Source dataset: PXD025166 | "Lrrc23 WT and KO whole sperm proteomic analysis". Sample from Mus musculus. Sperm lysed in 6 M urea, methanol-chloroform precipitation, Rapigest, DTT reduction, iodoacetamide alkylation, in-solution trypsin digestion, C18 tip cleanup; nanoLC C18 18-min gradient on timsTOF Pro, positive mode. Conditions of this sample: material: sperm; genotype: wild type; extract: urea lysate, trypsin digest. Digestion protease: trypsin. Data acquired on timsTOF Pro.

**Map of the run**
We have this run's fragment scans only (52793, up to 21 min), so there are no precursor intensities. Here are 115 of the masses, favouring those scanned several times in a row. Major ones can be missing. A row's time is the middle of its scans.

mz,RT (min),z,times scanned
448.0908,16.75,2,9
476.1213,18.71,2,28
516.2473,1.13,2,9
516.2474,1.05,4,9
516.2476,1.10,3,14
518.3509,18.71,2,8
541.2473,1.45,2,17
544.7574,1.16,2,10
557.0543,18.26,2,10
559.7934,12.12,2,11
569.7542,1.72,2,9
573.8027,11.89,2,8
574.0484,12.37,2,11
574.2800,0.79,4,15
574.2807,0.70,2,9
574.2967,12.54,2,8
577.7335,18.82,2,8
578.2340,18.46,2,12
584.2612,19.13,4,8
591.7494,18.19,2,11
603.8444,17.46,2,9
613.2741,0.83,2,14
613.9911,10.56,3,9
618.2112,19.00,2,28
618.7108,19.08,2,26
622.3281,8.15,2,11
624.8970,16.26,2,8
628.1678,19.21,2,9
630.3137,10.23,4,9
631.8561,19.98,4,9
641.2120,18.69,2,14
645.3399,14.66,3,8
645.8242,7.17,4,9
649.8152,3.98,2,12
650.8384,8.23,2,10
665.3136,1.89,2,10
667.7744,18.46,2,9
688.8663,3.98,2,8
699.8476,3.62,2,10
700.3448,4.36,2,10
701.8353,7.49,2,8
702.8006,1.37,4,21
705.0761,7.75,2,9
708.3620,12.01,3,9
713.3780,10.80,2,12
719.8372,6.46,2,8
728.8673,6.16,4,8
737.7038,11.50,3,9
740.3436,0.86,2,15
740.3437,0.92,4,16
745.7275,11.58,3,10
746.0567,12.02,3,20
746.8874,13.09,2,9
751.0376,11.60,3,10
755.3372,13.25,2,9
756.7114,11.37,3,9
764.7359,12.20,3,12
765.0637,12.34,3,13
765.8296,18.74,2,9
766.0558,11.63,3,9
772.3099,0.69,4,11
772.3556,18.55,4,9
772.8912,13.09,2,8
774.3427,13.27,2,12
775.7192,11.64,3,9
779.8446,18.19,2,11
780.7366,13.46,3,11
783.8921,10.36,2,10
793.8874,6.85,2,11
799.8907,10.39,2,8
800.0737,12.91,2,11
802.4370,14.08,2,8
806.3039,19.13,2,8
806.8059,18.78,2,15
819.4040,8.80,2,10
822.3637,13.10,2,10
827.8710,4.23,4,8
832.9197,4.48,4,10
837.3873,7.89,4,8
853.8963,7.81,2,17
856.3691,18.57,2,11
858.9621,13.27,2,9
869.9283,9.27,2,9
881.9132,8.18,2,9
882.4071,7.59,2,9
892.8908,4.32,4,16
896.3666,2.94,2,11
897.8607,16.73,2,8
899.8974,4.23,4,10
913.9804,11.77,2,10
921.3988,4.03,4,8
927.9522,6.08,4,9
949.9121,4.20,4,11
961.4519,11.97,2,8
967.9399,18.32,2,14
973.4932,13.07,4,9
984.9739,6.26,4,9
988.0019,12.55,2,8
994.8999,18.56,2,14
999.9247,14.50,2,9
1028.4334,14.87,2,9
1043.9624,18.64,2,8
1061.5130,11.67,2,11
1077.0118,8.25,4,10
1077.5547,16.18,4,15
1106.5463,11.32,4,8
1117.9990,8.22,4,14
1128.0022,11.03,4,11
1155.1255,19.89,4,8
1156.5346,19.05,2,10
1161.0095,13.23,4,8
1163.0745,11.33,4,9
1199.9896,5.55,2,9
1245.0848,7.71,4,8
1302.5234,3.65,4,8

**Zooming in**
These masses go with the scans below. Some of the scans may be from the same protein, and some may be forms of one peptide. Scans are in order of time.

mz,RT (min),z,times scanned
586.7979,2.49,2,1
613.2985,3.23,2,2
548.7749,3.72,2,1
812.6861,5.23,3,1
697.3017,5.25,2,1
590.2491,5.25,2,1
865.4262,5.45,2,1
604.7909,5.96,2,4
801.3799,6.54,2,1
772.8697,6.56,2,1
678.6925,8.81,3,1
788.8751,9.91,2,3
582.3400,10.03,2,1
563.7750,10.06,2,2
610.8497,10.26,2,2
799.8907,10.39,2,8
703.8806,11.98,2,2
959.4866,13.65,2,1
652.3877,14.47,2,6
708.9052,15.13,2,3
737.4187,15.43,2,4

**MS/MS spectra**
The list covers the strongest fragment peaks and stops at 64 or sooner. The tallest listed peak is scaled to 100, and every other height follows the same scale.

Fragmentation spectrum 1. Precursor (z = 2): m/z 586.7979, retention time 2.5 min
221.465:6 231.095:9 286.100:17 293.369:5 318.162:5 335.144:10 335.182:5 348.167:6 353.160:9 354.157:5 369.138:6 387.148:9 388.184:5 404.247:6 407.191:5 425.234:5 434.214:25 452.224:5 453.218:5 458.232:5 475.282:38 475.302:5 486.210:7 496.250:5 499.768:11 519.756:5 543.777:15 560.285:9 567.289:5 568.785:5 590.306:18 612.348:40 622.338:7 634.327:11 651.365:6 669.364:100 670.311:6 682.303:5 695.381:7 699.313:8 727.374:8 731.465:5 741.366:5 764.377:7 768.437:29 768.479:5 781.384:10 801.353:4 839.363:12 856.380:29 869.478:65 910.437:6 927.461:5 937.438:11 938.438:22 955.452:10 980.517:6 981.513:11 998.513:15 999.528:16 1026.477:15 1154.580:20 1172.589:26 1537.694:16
Peptide: SSETVGHASVAK (confidence 0.99)
Peak labels:
669.36,y7
869.48,y9
612.35,y6
475.28,y5
768.44,y8
856.38,b9
1172.59,precursor
286.10,b3-H2O
1026.48,b11
998.51,y10
981.51,y10-NH3
937.44,b10-H2O
499.77,y10 2+
955.45,b10
231.10,internal ET
387.15,b4-H2O
486.21,b5-H2O
651.37,y7-H2O
980.52,y10-H2O
404.25,y4
335.18,y7 2+

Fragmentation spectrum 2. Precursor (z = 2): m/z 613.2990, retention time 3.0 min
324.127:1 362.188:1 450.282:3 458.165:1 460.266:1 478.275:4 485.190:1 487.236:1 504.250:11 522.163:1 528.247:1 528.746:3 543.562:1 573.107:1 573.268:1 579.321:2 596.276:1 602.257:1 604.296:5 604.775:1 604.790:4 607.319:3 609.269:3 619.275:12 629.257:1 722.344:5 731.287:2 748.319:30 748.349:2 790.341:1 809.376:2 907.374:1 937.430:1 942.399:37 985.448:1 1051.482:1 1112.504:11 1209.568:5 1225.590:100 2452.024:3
Peptide: LGIH(+57.02)EDSQNR (confidence 0.90)
Peak labels:
1225.59,precursor
942.40,y7
748.32,y6
619.28,y5
504.25,y4
1112.50,y9
604.30,precursor-H2O 2+
722.34,b6
478.28,b4
450.28,a4
607.32,b5
731.29,y6-NH3
809.38,b7
579.32,a5
528.25,y8 2+
937.43,b8
602.26,y5-NH3
460.27,b4-H2O
324.13,internal H(+57.02)E
1051.48,b9

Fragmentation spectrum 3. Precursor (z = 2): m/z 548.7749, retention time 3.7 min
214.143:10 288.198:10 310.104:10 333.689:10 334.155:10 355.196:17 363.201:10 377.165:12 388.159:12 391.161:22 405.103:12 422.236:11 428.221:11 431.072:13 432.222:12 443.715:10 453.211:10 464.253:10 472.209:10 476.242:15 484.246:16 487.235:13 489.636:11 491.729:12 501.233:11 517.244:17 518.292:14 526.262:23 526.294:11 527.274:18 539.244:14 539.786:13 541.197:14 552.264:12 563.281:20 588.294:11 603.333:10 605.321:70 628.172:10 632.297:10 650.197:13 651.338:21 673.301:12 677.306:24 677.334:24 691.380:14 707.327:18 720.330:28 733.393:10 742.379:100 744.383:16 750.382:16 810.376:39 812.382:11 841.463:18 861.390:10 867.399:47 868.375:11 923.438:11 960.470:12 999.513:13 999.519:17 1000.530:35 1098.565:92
Peptide: TKFE(+57.02)NLC(+57.02)K (confidence 0.30)
Peak labels:
867.40,y6
720.33,y5
677.33,b5
563.28,b4
517.24,y4-NH3

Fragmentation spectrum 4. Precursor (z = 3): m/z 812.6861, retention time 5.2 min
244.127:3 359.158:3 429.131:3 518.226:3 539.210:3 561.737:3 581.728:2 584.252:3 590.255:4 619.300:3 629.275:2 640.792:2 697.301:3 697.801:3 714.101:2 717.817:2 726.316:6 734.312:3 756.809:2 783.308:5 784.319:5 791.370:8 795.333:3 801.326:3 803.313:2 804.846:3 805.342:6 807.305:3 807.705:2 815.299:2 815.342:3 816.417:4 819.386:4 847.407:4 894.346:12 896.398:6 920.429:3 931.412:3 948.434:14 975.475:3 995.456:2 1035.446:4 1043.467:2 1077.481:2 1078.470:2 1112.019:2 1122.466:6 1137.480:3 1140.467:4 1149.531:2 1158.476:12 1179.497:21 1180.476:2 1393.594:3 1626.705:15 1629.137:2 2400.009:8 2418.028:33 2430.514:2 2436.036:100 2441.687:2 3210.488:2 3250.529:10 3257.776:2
Peptide: ESDDKPEIEDVGSDEEEEEKK (confidence 0.99)
Peak labels:
2436.04,precursor
1179.50,y10
1158.48,b10
791.37,y6
896.40,b8-H2O
1122.47,y9
783.31,b7-H2O
590.26,y10 2+
1035.45,y8
1140.47,b10-H2O
584.25,internal PEIED
920.43,y7
931.41,y16 2+
697.80,y12 2+ isotope
697.30,y12 2+
518.23,y8 2+
244.13,internal VGS
1393.59,y12
359.16,internal DDK
801.33,b7
561.74,y9 2+
995.46,y17 2+
629.28,b11 2+

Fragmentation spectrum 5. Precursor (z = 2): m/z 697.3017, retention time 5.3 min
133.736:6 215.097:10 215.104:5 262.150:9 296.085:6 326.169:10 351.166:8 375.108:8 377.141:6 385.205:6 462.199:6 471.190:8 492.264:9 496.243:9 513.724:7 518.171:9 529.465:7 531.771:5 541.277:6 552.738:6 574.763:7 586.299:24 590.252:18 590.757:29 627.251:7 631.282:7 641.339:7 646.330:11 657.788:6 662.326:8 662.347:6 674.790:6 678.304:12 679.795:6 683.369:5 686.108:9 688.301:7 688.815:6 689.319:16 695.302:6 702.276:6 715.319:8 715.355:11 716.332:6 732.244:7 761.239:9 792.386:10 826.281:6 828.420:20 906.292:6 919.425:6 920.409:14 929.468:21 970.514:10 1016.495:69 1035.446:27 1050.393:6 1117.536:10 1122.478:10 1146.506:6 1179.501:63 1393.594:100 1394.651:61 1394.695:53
Relative to scan 4, the neutral mass is about 1042.45 Da lighter. Shared peaks include that scan's y7, y8, y9, y10 and y10 2+.
Peptide: DVGSDEEEEEKK (confidence 0.75)
Peak labels:
1393.59,precursor
1179.50,y10
1035.45,y8
590.25,y10 2+
920.41,y7
1122.48,y9
662.33,y5
688.30,precursor-H2O 2+
631.28,y11-NH3 2+
552.74,y9-H2O 2+
215.10,b2

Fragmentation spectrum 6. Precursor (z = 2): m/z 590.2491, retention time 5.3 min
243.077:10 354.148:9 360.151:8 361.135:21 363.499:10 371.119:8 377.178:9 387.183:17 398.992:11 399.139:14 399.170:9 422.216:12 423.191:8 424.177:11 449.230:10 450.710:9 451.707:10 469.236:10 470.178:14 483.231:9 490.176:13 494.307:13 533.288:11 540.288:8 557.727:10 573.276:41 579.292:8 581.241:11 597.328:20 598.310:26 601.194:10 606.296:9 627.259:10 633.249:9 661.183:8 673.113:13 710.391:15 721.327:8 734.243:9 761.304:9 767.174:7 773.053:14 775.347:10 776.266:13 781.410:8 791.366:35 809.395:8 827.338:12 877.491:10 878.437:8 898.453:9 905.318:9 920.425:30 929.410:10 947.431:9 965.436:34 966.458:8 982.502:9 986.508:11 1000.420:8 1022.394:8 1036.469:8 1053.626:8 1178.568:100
Peptide: GSDEEEEEKK (confidence 0.95)
Peak labels:
791.37,y6
920.43,y7
387.18,y6-H2O 2+
776.27,b7
533.29,y4
581.24,precursor-H2O 2+
451.71,y7-H2O 2+
905.32,b8
371.12,b4-H2O

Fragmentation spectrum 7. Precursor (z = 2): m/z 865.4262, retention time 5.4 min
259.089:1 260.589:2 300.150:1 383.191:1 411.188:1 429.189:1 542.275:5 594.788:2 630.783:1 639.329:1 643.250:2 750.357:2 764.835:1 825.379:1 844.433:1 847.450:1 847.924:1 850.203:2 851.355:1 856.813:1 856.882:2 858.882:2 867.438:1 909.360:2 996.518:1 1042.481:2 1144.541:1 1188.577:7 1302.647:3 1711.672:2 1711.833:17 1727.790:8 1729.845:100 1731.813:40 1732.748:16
Peptide: EGLELPEDE(+57.02)EEKKK (confidence 0.10) or EGLELPEDEE(+57.02)EKKK (confidence 0.10) or EGLELPEDEEE(+57.02)KKK (confidence 0.10) or EGLELPEDEEEK(+57.02)KK (confidence 0.05)
Peak labels (first sequence):
1188.58,y9
542.28,b5
594.79,y9 2+
750.36,b7-H2O
639.33,b6
411.19,b4-H2O
429.19,b4
300.15,b3
847.45,y6

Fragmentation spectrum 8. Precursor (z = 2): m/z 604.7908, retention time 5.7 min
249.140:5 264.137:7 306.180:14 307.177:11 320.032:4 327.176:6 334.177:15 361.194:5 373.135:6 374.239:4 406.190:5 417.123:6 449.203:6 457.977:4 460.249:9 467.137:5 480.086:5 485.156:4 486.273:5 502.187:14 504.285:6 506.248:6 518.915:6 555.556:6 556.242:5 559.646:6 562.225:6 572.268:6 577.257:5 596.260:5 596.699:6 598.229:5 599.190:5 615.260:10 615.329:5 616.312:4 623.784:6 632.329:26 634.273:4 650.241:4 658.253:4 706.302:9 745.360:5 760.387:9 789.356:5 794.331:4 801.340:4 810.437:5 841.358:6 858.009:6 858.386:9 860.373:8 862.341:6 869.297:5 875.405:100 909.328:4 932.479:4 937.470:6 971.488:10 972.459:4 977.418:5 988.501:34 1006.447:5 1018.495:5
Peptide: (+57.02)-YIDQEELNK (confidence 0.80)
Peak labels:
875.41,y7
988.50,y8
632.33,y5
334.18,b2
306.18,a2
760.39,y6
706.30,b5
858.39,y7-NH3
449.20,b3
373.14,internal DQE
577.26,b4
374.24,y3

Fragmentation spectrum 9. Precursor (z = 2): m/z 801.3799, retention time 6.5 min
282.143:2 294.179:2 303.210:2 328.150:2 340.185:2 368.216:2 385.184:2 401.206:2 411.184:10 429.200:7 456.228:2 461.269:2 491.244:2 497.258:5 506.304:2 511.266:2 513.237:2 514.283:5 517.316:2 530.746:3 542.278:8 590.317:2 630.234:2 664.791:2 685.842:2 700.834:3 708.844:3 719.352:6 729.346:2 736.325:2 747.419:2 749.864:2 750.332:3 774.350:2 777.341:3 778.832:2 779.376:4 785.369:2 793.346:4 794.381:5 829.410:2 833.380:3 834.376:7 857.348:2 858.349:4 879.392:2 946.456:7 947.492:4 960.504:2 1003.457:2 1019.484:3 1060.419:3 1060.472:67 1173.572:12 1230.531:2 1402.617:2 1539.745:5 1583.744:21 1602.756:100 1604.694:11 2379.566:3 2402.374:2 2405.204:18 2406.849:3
Peptide: EGLELPEDEEE(+57.02)KK (confidence 0.40) or EGLELPEDEEEK(+57.02)K (confidence 0.30)
Peak labels (first sequence):
1060.47,y8
1173.57,y9
411.18,b4-H2O
542.28,b5
429.20,b4
834.38,y6
719.35,y5
514.28,a5
530.75,y8 2+
340.19,internal ELP
590.32,y4
461.27,y3
282.14,b3-H2O

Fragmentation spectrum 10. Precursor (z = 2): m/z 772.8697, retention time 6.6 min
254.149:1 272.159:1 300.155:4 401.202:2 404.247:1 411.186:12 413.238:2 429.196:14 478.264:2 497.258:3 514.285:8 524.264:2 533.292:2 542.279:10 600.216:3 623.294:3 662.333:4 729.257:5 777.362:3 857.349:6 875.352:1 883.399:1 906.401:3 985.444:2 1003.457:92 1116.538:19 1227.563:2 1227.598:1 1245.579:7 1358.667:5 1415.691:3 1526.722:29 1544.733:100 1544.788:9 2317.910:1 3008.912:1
Peptide: EGLELPEDEEEKK (confidence 0.99)
Peak labels:
1544.73,precursor
1003.46,y8
1116.54,y9
429.20,b4
411.19,b4-H2O
542.28,b5
514.29,a5
1245.58,y10
729.26,internal PEDEEE
1358.67,y11
300.16,b3
662.33,y5
1415.69,y12
777.36,y6
906.40,y7
623.29,y10 2+
600.22,internal PEDEE
401.20,a4
524.26,b5-H2O
533.29,y4
985.44,y8-H2O
413.24,internal GLEL
1227.56,y10-H2O
404.25,y3
883.40,b8
272.16,a3

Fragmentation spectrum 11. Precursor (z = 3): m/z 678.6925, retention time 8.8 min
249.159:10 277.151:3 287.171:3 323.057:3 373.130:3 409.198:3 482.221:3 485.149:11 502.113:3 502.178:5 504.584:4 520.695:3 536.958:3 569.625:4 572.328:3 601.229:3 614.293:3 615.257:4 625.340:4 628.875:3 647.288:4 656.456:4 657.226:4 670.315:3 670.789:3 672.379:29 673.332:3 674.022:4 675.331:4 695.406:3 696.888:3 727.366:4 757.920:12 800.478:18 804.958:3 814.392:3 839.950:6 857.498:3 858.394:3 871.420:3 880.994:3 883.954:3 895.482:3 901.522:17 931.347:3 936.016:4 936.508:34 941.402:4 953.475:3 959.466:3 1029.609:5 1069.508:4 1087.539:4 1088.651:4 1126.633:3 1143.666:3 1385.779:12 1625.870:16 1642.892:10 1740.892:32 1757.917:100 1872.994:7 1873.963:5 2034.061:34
Peptide: YIDQEELNKTKPIWTR (confidence 0.99)
Peak labels:
1757.92,y14
2034.06,precursor
1740.89,b14-H2O
672.38,y5
800.48,y6
901.52,y7
1625.87,y13-NH3
1385.78,y11
757.92,y12 2+
1642.89,y13
249.16,a2
502.18,internal DQEE
1029.61,y8
936.02,y15 2+
1143.67,y9
277.15,b2
628.88,y10 2+
1126.63,y9-NH3
572.33,y9 2+
673.33,b11-NH3 2+

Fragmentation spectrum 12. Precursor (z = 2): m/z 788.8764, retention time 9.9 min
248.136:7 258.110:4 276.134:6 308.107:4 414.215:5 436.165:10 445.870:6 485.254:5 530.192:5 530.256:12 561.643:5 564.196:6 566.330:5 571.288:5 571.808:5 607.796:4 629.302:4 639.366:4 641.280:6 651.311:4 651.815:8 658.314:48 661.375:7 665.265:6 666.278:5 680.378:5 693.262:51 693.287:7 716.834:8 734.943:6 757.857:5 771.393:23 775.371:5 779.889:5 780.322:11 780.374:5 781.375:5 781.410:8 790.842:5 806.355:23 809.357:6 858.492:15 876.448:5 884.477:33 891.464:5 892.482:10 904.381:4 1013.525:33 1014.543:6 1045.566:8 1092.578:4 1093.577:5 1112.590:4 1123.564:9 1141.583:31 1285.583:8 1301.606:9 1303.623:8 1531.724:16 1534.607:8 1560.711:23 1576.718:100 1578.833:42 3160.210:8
Peptide: (+57.02)-AFC(+57.02)QELLQEEPR (confidence 0.70)
Peak labels:
693.26,b5
658.31,y5
1013.53,y8
884.48,y7
1141.58,y9
806.36,b6
771.39,y6
530.26,y4
436.17,b3
1123.56,y9-H2O
1301.61,y10
248.14,a2
276.13,b2
651.31,y10 2+
258.11,internal QE
308.11,internal FC(+57.02)

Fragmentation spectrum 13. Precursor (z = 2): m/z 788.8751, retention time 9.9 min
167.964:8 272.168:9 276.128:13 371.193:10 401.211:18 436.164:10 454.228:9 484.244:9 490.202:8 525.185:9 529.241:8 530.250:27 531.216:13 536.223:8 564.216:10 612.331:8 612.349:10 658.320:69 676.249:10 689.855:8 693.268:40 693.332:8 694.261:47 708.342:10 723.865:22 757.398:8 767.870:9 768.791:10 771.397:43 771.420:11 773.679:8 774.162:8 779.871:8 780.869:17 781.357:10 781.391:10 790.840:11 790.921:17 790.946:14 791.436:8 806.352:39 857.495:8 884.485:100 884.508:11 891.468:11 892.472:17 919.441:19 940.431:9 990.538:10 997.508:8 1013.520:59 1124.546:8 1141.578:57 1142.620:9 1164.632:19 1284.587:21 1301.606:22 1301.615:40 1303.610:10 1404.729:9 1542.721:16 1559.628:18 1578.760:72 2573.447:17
Peptide: (+57.02)-AFC(+57.02)QELLQEEPR (confidence 0.70)
Peak labels:
884.49,y7
658.32,y5
1013.52,y8
1141.58,y9
771.40,y6
1301.62,y10
693.27,b5
806.35,b6
530.25,y4
1284.59,y10-NH3
919.44,b7
401.21,y3
564.22,b4
676.25,b5-NH3
371.19,internal QEL
436.16,b3
272.17,y2
779.87,precursor-H2O 2+
1124.55,y9-NH3
536.22,a4

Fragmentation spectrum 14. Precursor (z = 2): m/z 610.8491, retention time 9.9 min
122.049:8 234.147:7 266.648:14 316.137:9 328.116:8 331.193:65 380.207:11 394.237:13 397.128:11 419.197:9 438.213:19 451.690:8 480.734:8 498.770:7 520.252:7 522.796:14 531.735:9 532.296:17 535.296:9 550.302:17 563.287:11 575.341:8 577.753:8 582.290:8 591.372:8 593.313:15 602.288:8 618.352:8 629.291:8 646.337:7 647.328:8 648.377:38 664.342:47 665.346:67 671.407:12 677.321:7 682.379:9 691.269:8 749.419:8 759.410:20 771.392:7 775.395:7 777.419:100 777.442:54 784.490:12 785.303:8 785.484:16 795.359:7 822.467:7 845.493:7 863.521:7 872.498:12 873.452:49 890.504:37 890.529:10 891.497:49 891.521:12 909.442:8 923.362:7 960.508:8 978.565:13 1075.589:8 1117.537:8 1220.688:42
Peptide: ELH(+57.02)INLIPSK (confidence 0.70)
Peak labels:
777.42,b6
331.19,y3
664.34,b5
1220.69,precursor
890.50,b7
759.41,b6-H2O
550.30,b4
532.30,b4-H2O
978.57,y8
784.49,y7
671.41,y6
872.50,b7-H2O
380.21,b6-H2O 2+
419.20,b3-H2O
535.30,internal LH(+57.02)IN
646.34,b5-H2O
234.15,y2

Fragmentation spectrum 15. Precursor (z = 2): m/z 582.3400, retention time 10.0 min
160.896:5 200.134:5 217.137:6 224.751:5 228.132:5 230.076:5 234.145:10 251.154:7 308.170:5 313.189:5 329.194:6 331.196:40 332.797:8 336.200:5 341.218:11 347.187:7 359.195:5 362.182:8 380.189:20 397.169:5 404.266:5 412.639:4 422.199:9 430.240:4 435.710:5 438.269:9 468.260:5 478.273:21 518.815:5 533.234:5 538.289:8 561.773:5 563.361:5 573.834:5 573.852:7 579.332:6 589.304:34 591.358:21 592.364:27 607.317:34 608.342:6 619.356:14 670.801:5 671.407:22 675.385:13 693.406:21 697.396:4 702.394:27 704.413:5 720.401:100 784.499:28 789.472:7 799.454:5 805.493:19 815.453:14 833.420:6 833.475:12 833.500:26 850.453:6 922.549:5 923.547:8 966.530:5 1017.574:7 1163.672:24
Peptide: ELHINLIPSK (confidence 0.99)
Peak labels:
720.40,b6
331.20,y3
607.32,b5
589.30,b5-H2O
784.50,y7
702.39,b6-H2O
833.50,b7
1163.67,precursor
671.41,y6
478.27,internal LHIN
380.19,b3
805.49,a7
341.22,internal INL
234.15,y2
438.27,internal NLIP
362.18,b3-H2O
1017.57,b9
228.13,internal IN
573.83,precursor-NH3 2+
313.19,y3-H2O

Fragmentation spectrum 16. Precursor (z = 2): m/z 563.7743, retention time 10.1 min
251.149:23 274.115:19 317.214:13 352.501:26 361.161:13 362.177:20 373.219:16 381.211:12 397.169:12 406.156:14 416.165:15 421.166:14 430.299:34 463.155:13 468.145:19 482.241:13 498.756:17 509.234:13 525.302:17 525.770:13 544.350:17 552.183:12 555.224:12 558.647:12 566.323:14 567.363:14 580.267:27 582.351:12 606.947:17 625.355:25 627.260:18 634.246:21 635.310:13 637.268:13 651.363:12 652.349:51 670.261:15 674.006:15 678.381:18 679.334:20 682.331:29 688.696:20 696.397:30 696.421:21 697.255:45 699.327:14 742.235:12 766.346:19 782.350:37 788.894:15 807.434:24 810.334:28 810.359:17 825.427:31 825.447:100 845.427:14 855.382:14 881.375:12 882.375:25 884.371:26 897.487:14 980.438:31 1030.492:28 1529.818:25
Peptide: DWEEHLAVK (confidence 0.99)
Peak labels:
825.45,y7
697.26,b5
430.30,y4
980.44,b8
696.40,y6
810.33,b6
807.43,y7-H2O
274.12,a2
678.38,y6-H2O
567.36,y5
509.23,internal EEHL
317.21,y3
881.38,b7

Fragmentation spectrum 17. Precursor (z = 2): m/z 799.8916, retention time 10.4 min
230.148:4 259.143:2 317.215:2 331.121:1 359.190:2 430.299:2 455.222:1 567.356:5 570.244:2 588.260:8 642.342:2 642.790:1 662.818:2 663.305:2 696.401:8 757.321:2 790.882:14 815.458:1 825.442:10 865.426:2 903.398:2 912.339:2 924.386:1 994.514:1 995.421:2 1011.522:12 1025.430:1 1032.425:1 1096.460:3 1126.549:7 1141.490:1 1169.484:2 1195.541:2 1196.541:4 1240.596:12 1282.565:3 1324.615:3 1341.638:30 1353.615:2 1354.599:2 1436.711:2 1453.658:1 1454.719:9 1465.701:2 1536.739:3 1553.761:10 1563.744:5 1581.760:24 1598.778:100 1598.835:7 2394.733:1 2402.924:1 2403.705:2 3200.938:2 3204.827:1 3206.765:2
Against scan 16, the neutral mass is about 472.23 Da heavier. Recurring here: scan 16's y3, y4, y5, y6 and y7. Shifted by that mass: scan 16's b5 to 1169.48 (b9 here), b6 to 1282.57 (b10 here), b7 to 1353.62 (b11 here).
Peptide: (+57.02)-SLTNDWEEHLAVK (confidence 0.80)
Peak labels:
1598.78,precursor
1341.64,y11
790.88,precursor-H2O 2+
1011.52,y8
1240.60,y10
825.44,y7
1454.72,y12
696.40,y6
588.26,b5
1126.55,y9
567.36,y5
230.15,a2
1324.62,y11-NH3
1282.57,b10
1436.71,y12-H2O
430.30,y4
1353.62,b11
317.22,y3
570.24,b5-H2O
662.82,y11-NH3 2+
1169.48,b9
359.19,b3
757.32,b6-NH3
1032.43,b8
1141.49,a9
455.22,b4-H2O
331.12,internal TND

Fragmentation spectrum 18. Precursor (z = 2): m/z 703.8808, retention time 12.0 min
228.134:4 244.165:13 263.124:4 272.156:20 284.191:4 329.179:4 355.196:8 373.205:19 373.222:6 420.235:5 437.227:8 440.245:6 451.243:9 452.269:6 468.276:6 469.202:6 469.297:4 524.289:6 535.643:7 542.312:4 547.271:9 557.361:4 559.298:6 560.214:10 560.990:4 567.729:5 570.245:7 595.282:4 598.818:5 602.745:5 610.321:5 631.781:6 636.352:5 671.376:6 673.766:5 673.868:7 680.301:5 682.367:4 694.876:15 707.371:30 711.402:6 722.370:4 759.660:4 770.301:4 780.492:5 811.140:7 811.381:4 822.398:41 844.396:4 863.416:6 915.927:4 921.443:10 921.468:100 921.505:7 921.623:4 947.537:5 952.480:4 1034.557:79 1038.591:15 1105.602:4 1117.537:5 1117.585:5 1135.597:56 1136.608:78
Peptide: (+57.02)-TLTIVDTGIGMTK (confidence 0.15) or (+57.02)-TLTLVDTGIGMTK (confidence 0.15)
Peak labels (first sequence):
921.47,y9
1034.56,y10
1136.61,y11 isotope
1135.60,y11
822.40,y8
707.37,y7
272.16,b2
373.21,b3
694.88,precursor-H2O 2+
244.17,a2
355.20,b3-H2O
468.28,b4-H2O
559.30,y11-H2O 2+
1117.59,y11-H2O
228.13,internal GIG
329.18,internal TGIG
682.37,b6-H2O

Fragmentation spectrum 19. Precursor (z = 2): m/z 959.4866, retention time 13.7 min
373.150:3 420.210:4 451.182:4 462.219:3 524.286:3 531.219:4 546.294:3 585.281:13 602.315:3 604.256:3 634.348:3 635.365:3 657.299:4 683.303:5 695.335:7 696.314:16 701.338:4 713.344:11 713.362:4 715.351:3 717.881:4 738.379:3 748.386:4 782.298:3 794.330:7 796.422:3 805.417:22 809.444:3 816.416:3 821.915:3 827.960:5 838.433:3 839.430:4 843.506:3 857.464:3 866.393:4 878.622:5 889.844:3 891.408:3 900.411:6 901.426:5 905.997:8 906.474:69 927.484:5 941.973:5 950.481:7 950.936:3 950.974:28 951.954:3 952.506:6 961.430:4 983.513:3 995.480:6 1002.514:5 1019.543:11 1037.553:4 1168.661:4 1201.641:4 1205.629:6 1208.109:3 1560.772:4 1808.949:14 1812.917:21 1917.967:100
Peptide: ELLDNQWLTGNTLSSAR (confidence 0.99)
Peak labels:
1917.97,precursor
906.47,y9
950.97,precursor-NH3 2+
805.42,y8
696.31,b6-NH3
585.28,b5
713.34,b6
1019.54,y10
950.48,precursor-H2O 2+
695.34,b6-H2O
995.48,b8-NH3
1205.63,y11
1002.51,y10-NH3
748.39,y7
634.35,y6
715.35,y13-H2O 2+
838.43,y15 2+

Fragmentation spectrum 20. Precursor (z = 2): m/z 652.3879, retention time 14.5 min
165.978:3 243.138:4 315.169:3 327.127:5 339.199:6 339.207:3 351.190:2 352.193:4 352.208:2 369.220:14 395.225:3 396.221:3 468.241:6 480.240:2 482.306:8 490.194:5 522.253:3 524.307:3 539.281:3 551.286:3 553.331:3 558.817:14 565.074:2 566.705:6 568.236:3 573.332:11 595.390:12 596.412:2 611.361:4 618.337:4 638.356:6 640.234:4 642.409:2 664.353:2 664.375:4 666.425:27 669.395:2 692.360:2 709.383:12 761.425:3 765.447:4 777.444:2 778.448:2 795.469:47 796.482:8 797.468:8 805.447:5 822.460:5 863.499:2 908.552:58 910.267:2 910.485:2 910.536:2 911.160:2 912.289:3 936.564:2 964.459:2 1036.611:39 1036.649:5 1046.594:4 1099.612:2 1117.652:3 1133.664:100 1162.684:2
Peptide: (+57.02)-LPQLEALLPPR (confidence 0.90)
Peak labels:
1133.66,y10
908.55,y8
795.47,y7
1036.61,y9
666.43,y6
558.82,y10-NH3 2+
369.22,y3
595.39,y5
709.38,b6
482.31,y4
339.20,internal PQL
468.24,internal PQLE
822.46,b7
805.45,b7-NH3
352.19,y3-NH3
396.22,b3
539.28,internal PQLEA
778.45,y7-NH3
692.36,b6-NH3

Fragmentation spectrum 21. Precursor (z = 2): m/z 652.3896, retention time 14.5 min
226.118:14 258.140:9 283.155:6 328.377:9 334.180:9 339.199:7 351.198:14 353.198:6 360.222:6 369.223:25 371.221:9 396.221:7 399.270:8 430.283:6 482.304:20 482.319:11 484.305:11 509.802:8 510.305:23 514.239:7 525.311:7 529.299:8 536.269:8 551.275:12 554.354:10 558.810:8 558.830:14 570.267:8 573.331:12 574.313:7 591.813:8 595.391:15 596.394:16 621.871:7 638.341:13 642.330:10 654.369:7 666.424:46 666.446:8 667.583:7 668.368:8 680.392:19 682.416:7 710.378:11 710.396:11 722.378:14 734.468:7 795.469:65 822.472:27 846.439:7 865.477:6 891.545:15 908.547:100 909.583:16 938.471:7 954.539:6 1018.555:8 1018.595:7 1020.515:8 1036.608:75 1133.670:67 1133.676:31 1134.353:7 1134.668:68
Same precursor as scan 20 and at about the same time. Recurring here: scan 20's y3, y4, y5, y6, y7, y8, y9 and y10.
Peptide: (+57.02)-LPQLEALLPPR (confidence 0.85)
Peak labels:
908.55,y8
1036.61,y9
1134.67,y10 isotope
1133.67,y10
795.47,y7
666.42,y6
822.47,b7
369.22,y3
482.30,y4
595.39,y5
226.12,internal PQ
558.83,y10-NH3 2+
638.34,b5
509.80,y9-H2O 2+
339.20,internal PQL
396.22,b3
1018.60,y9-H2O

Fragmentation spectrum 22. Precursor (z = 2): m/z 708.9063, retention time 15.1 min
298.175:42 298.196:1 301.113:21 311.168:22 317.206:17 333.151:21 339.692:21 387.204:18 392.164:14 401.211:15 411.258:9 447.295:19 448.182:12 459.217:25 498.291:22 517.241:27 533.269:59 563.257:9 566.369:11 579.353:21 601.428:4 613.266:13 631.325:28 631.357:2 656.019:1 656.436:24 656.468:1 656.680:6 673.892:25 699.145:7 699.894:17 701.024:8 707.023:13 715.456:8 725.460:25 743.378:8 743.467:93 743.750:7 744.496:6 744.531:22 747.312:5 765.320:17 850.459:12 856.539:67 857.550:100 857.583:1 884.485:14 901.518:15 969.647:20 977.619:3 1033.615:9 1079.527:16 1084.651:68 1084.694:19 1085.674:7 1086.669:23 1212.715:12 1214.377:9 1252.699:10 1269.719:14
Peptide: FGQDIISPLLSVK (confidence 0.99)
Peak labels:
743.47,y7
1084.65,y10
856.54,y8
298.18,internal ISP
725.46,y7-H2O
656.44,y6
333.15,b3
301.11,internal GQD
969.65,y9
699.89,precursor-H2O 2+
1269.72,y12
1212.72,y11
448.18,b4
1252.70,b12-H2O
411.26,internal IISP
743.38,b7-H2O

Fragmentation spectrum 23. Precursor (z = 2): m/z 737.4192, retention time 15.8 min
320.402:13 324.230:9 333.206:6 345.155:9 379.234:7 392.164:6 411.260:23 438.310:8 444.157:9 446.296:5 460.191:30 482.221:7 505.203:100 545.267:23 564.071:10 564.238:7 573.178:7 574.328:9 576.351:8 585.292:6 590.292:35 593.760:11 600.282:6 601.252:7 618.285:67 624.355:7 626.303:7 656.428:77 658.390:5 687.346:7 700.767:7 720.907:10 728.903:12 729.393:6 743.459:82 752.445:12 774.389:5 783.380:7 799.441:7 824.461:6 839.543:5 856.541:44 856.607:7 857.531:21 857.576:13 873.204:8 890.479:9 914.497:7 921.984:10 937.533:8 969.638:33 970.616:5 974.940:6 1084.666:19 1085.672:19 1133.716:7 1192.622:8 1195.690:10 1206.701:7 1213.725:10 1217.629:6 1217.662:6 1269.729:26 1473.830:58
Against scan 22, this peptide measures about 57.03 Da heavier. Shared peaks include that scan's y6, y7, y8, y9, y10 and y12. Moved by the same mass: scan 22's b4 to 505.20.
Peptide: (+57.02)-FGQDIISPLLSVK (confidence 0.75)
Peak labels:
505.20,b4
743.46,y7
656.43,y6
618.29,b5
1473.83,precursor
856.54,y8
590.29,a5
969.64,y9
1269.73,y12
411.26,internal IISP
1085.67,y10 isotope
1084.67,y10
728.90,precursor-NH3 2+
1195.69,y11-NH3
601.25,b5-NH3
600.28,b5-H2O
446.30,y4

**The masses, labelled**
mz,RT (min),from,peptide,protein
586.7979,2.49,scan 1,SSETVGHASVAK,Stk33
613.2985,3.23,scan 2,LGIH(+57.02)EDSQNR,Hsp90aa1
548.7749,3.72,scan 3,TKFE(+57.02)NLC(+57.02)K (only a guess),"Hsp90aa1, if the peptide is right"
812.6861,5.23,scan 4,ESDDKPEIEDVGSDEEEEEKK,Hsp90aa1
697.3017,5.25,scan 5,DVGSDEEEEEKK (uncertain),"Hsp90aa1, if the peptide is right"
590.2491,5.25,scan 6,GSDEEEEEKK,Hsp90aa1
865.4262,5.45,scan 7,EGLELPEDE(+57.02)EEKKK (only a guess),"Hsp90aa1 (or a close relative), if the peptide is right"
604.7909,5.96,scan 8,(+57.02)-YIDQEELNK (uncertain),"Hsp90aa1 (or a close relative), if the peptide is right"
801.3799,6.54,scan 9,EGLELPEDEEE(+57.02)KK (only a guess),"Hsp90aa1 (or a close relative), if the peptide is right"
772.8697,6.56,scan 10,EGLELPEDEEEKK,Hsp90aa1 (or a close relative)
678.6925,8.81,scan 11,YIDQEELNKTKPIWTR,Hsp90aa1 (or a close relative)
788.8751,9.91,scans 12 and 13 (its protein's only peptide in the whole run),(+57.02)-AFC(+57.02)QELLQEEPR (uncertain),"Rdh14, if the peptide is right (rests on one peptide)"
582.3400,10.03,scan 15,ELHINLIPSK,Hsp90aa1
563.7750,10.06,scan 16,DWEEHLAVK,Hsp90aa1
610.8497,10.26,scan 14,ELH(+57.02)INLIPSK (uncertain),"Hsp90aa1, if the peptide is right"
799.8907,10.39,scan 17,(+57.02)-SLTNDWEEHLAVK (uncertain),"Hsp90aa1, if the peptide is right"
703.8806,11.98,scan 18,(+57.02)-TLTIVDTGIGMTK (only a guess),"Hsp90aa1 (or a close relative), if the peptide is right"
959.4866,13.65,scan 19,ELLDNQWLTGNTLSSAR,Stk33
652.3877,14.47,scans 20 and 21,(+57.02)-LPQLEALLPPR,Dnaja4
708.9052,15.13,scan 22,FGQDIISPLLSVK,Scfd1
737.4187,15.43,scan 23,(+57.02)-FGQDIISPLLSVK (uncertain),"Scfd1, if the peptide is right"

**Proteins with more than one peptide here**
- Scans 1 and 19: 2 peptides of Serine/threonine-protein kinase 33 (Stk33, Q924X7). These scans cover residues 370-386 and 465-476 of its 491 residues.
- Scans 2, 4, 6, 10, 11, 15 and 16: 7 peptides of Heat shock protein HSP 90-alpha (Hsp90aa1, P07901). These scans cover residues 75-84, 251-271, 285-300, 320-328, 448-457 and 548-560 of its 733 residues. 2 of the peptides could also come from a close relative. Scans 3, 5, 7, 8, 9, 14, 17 and 18 may belong here too.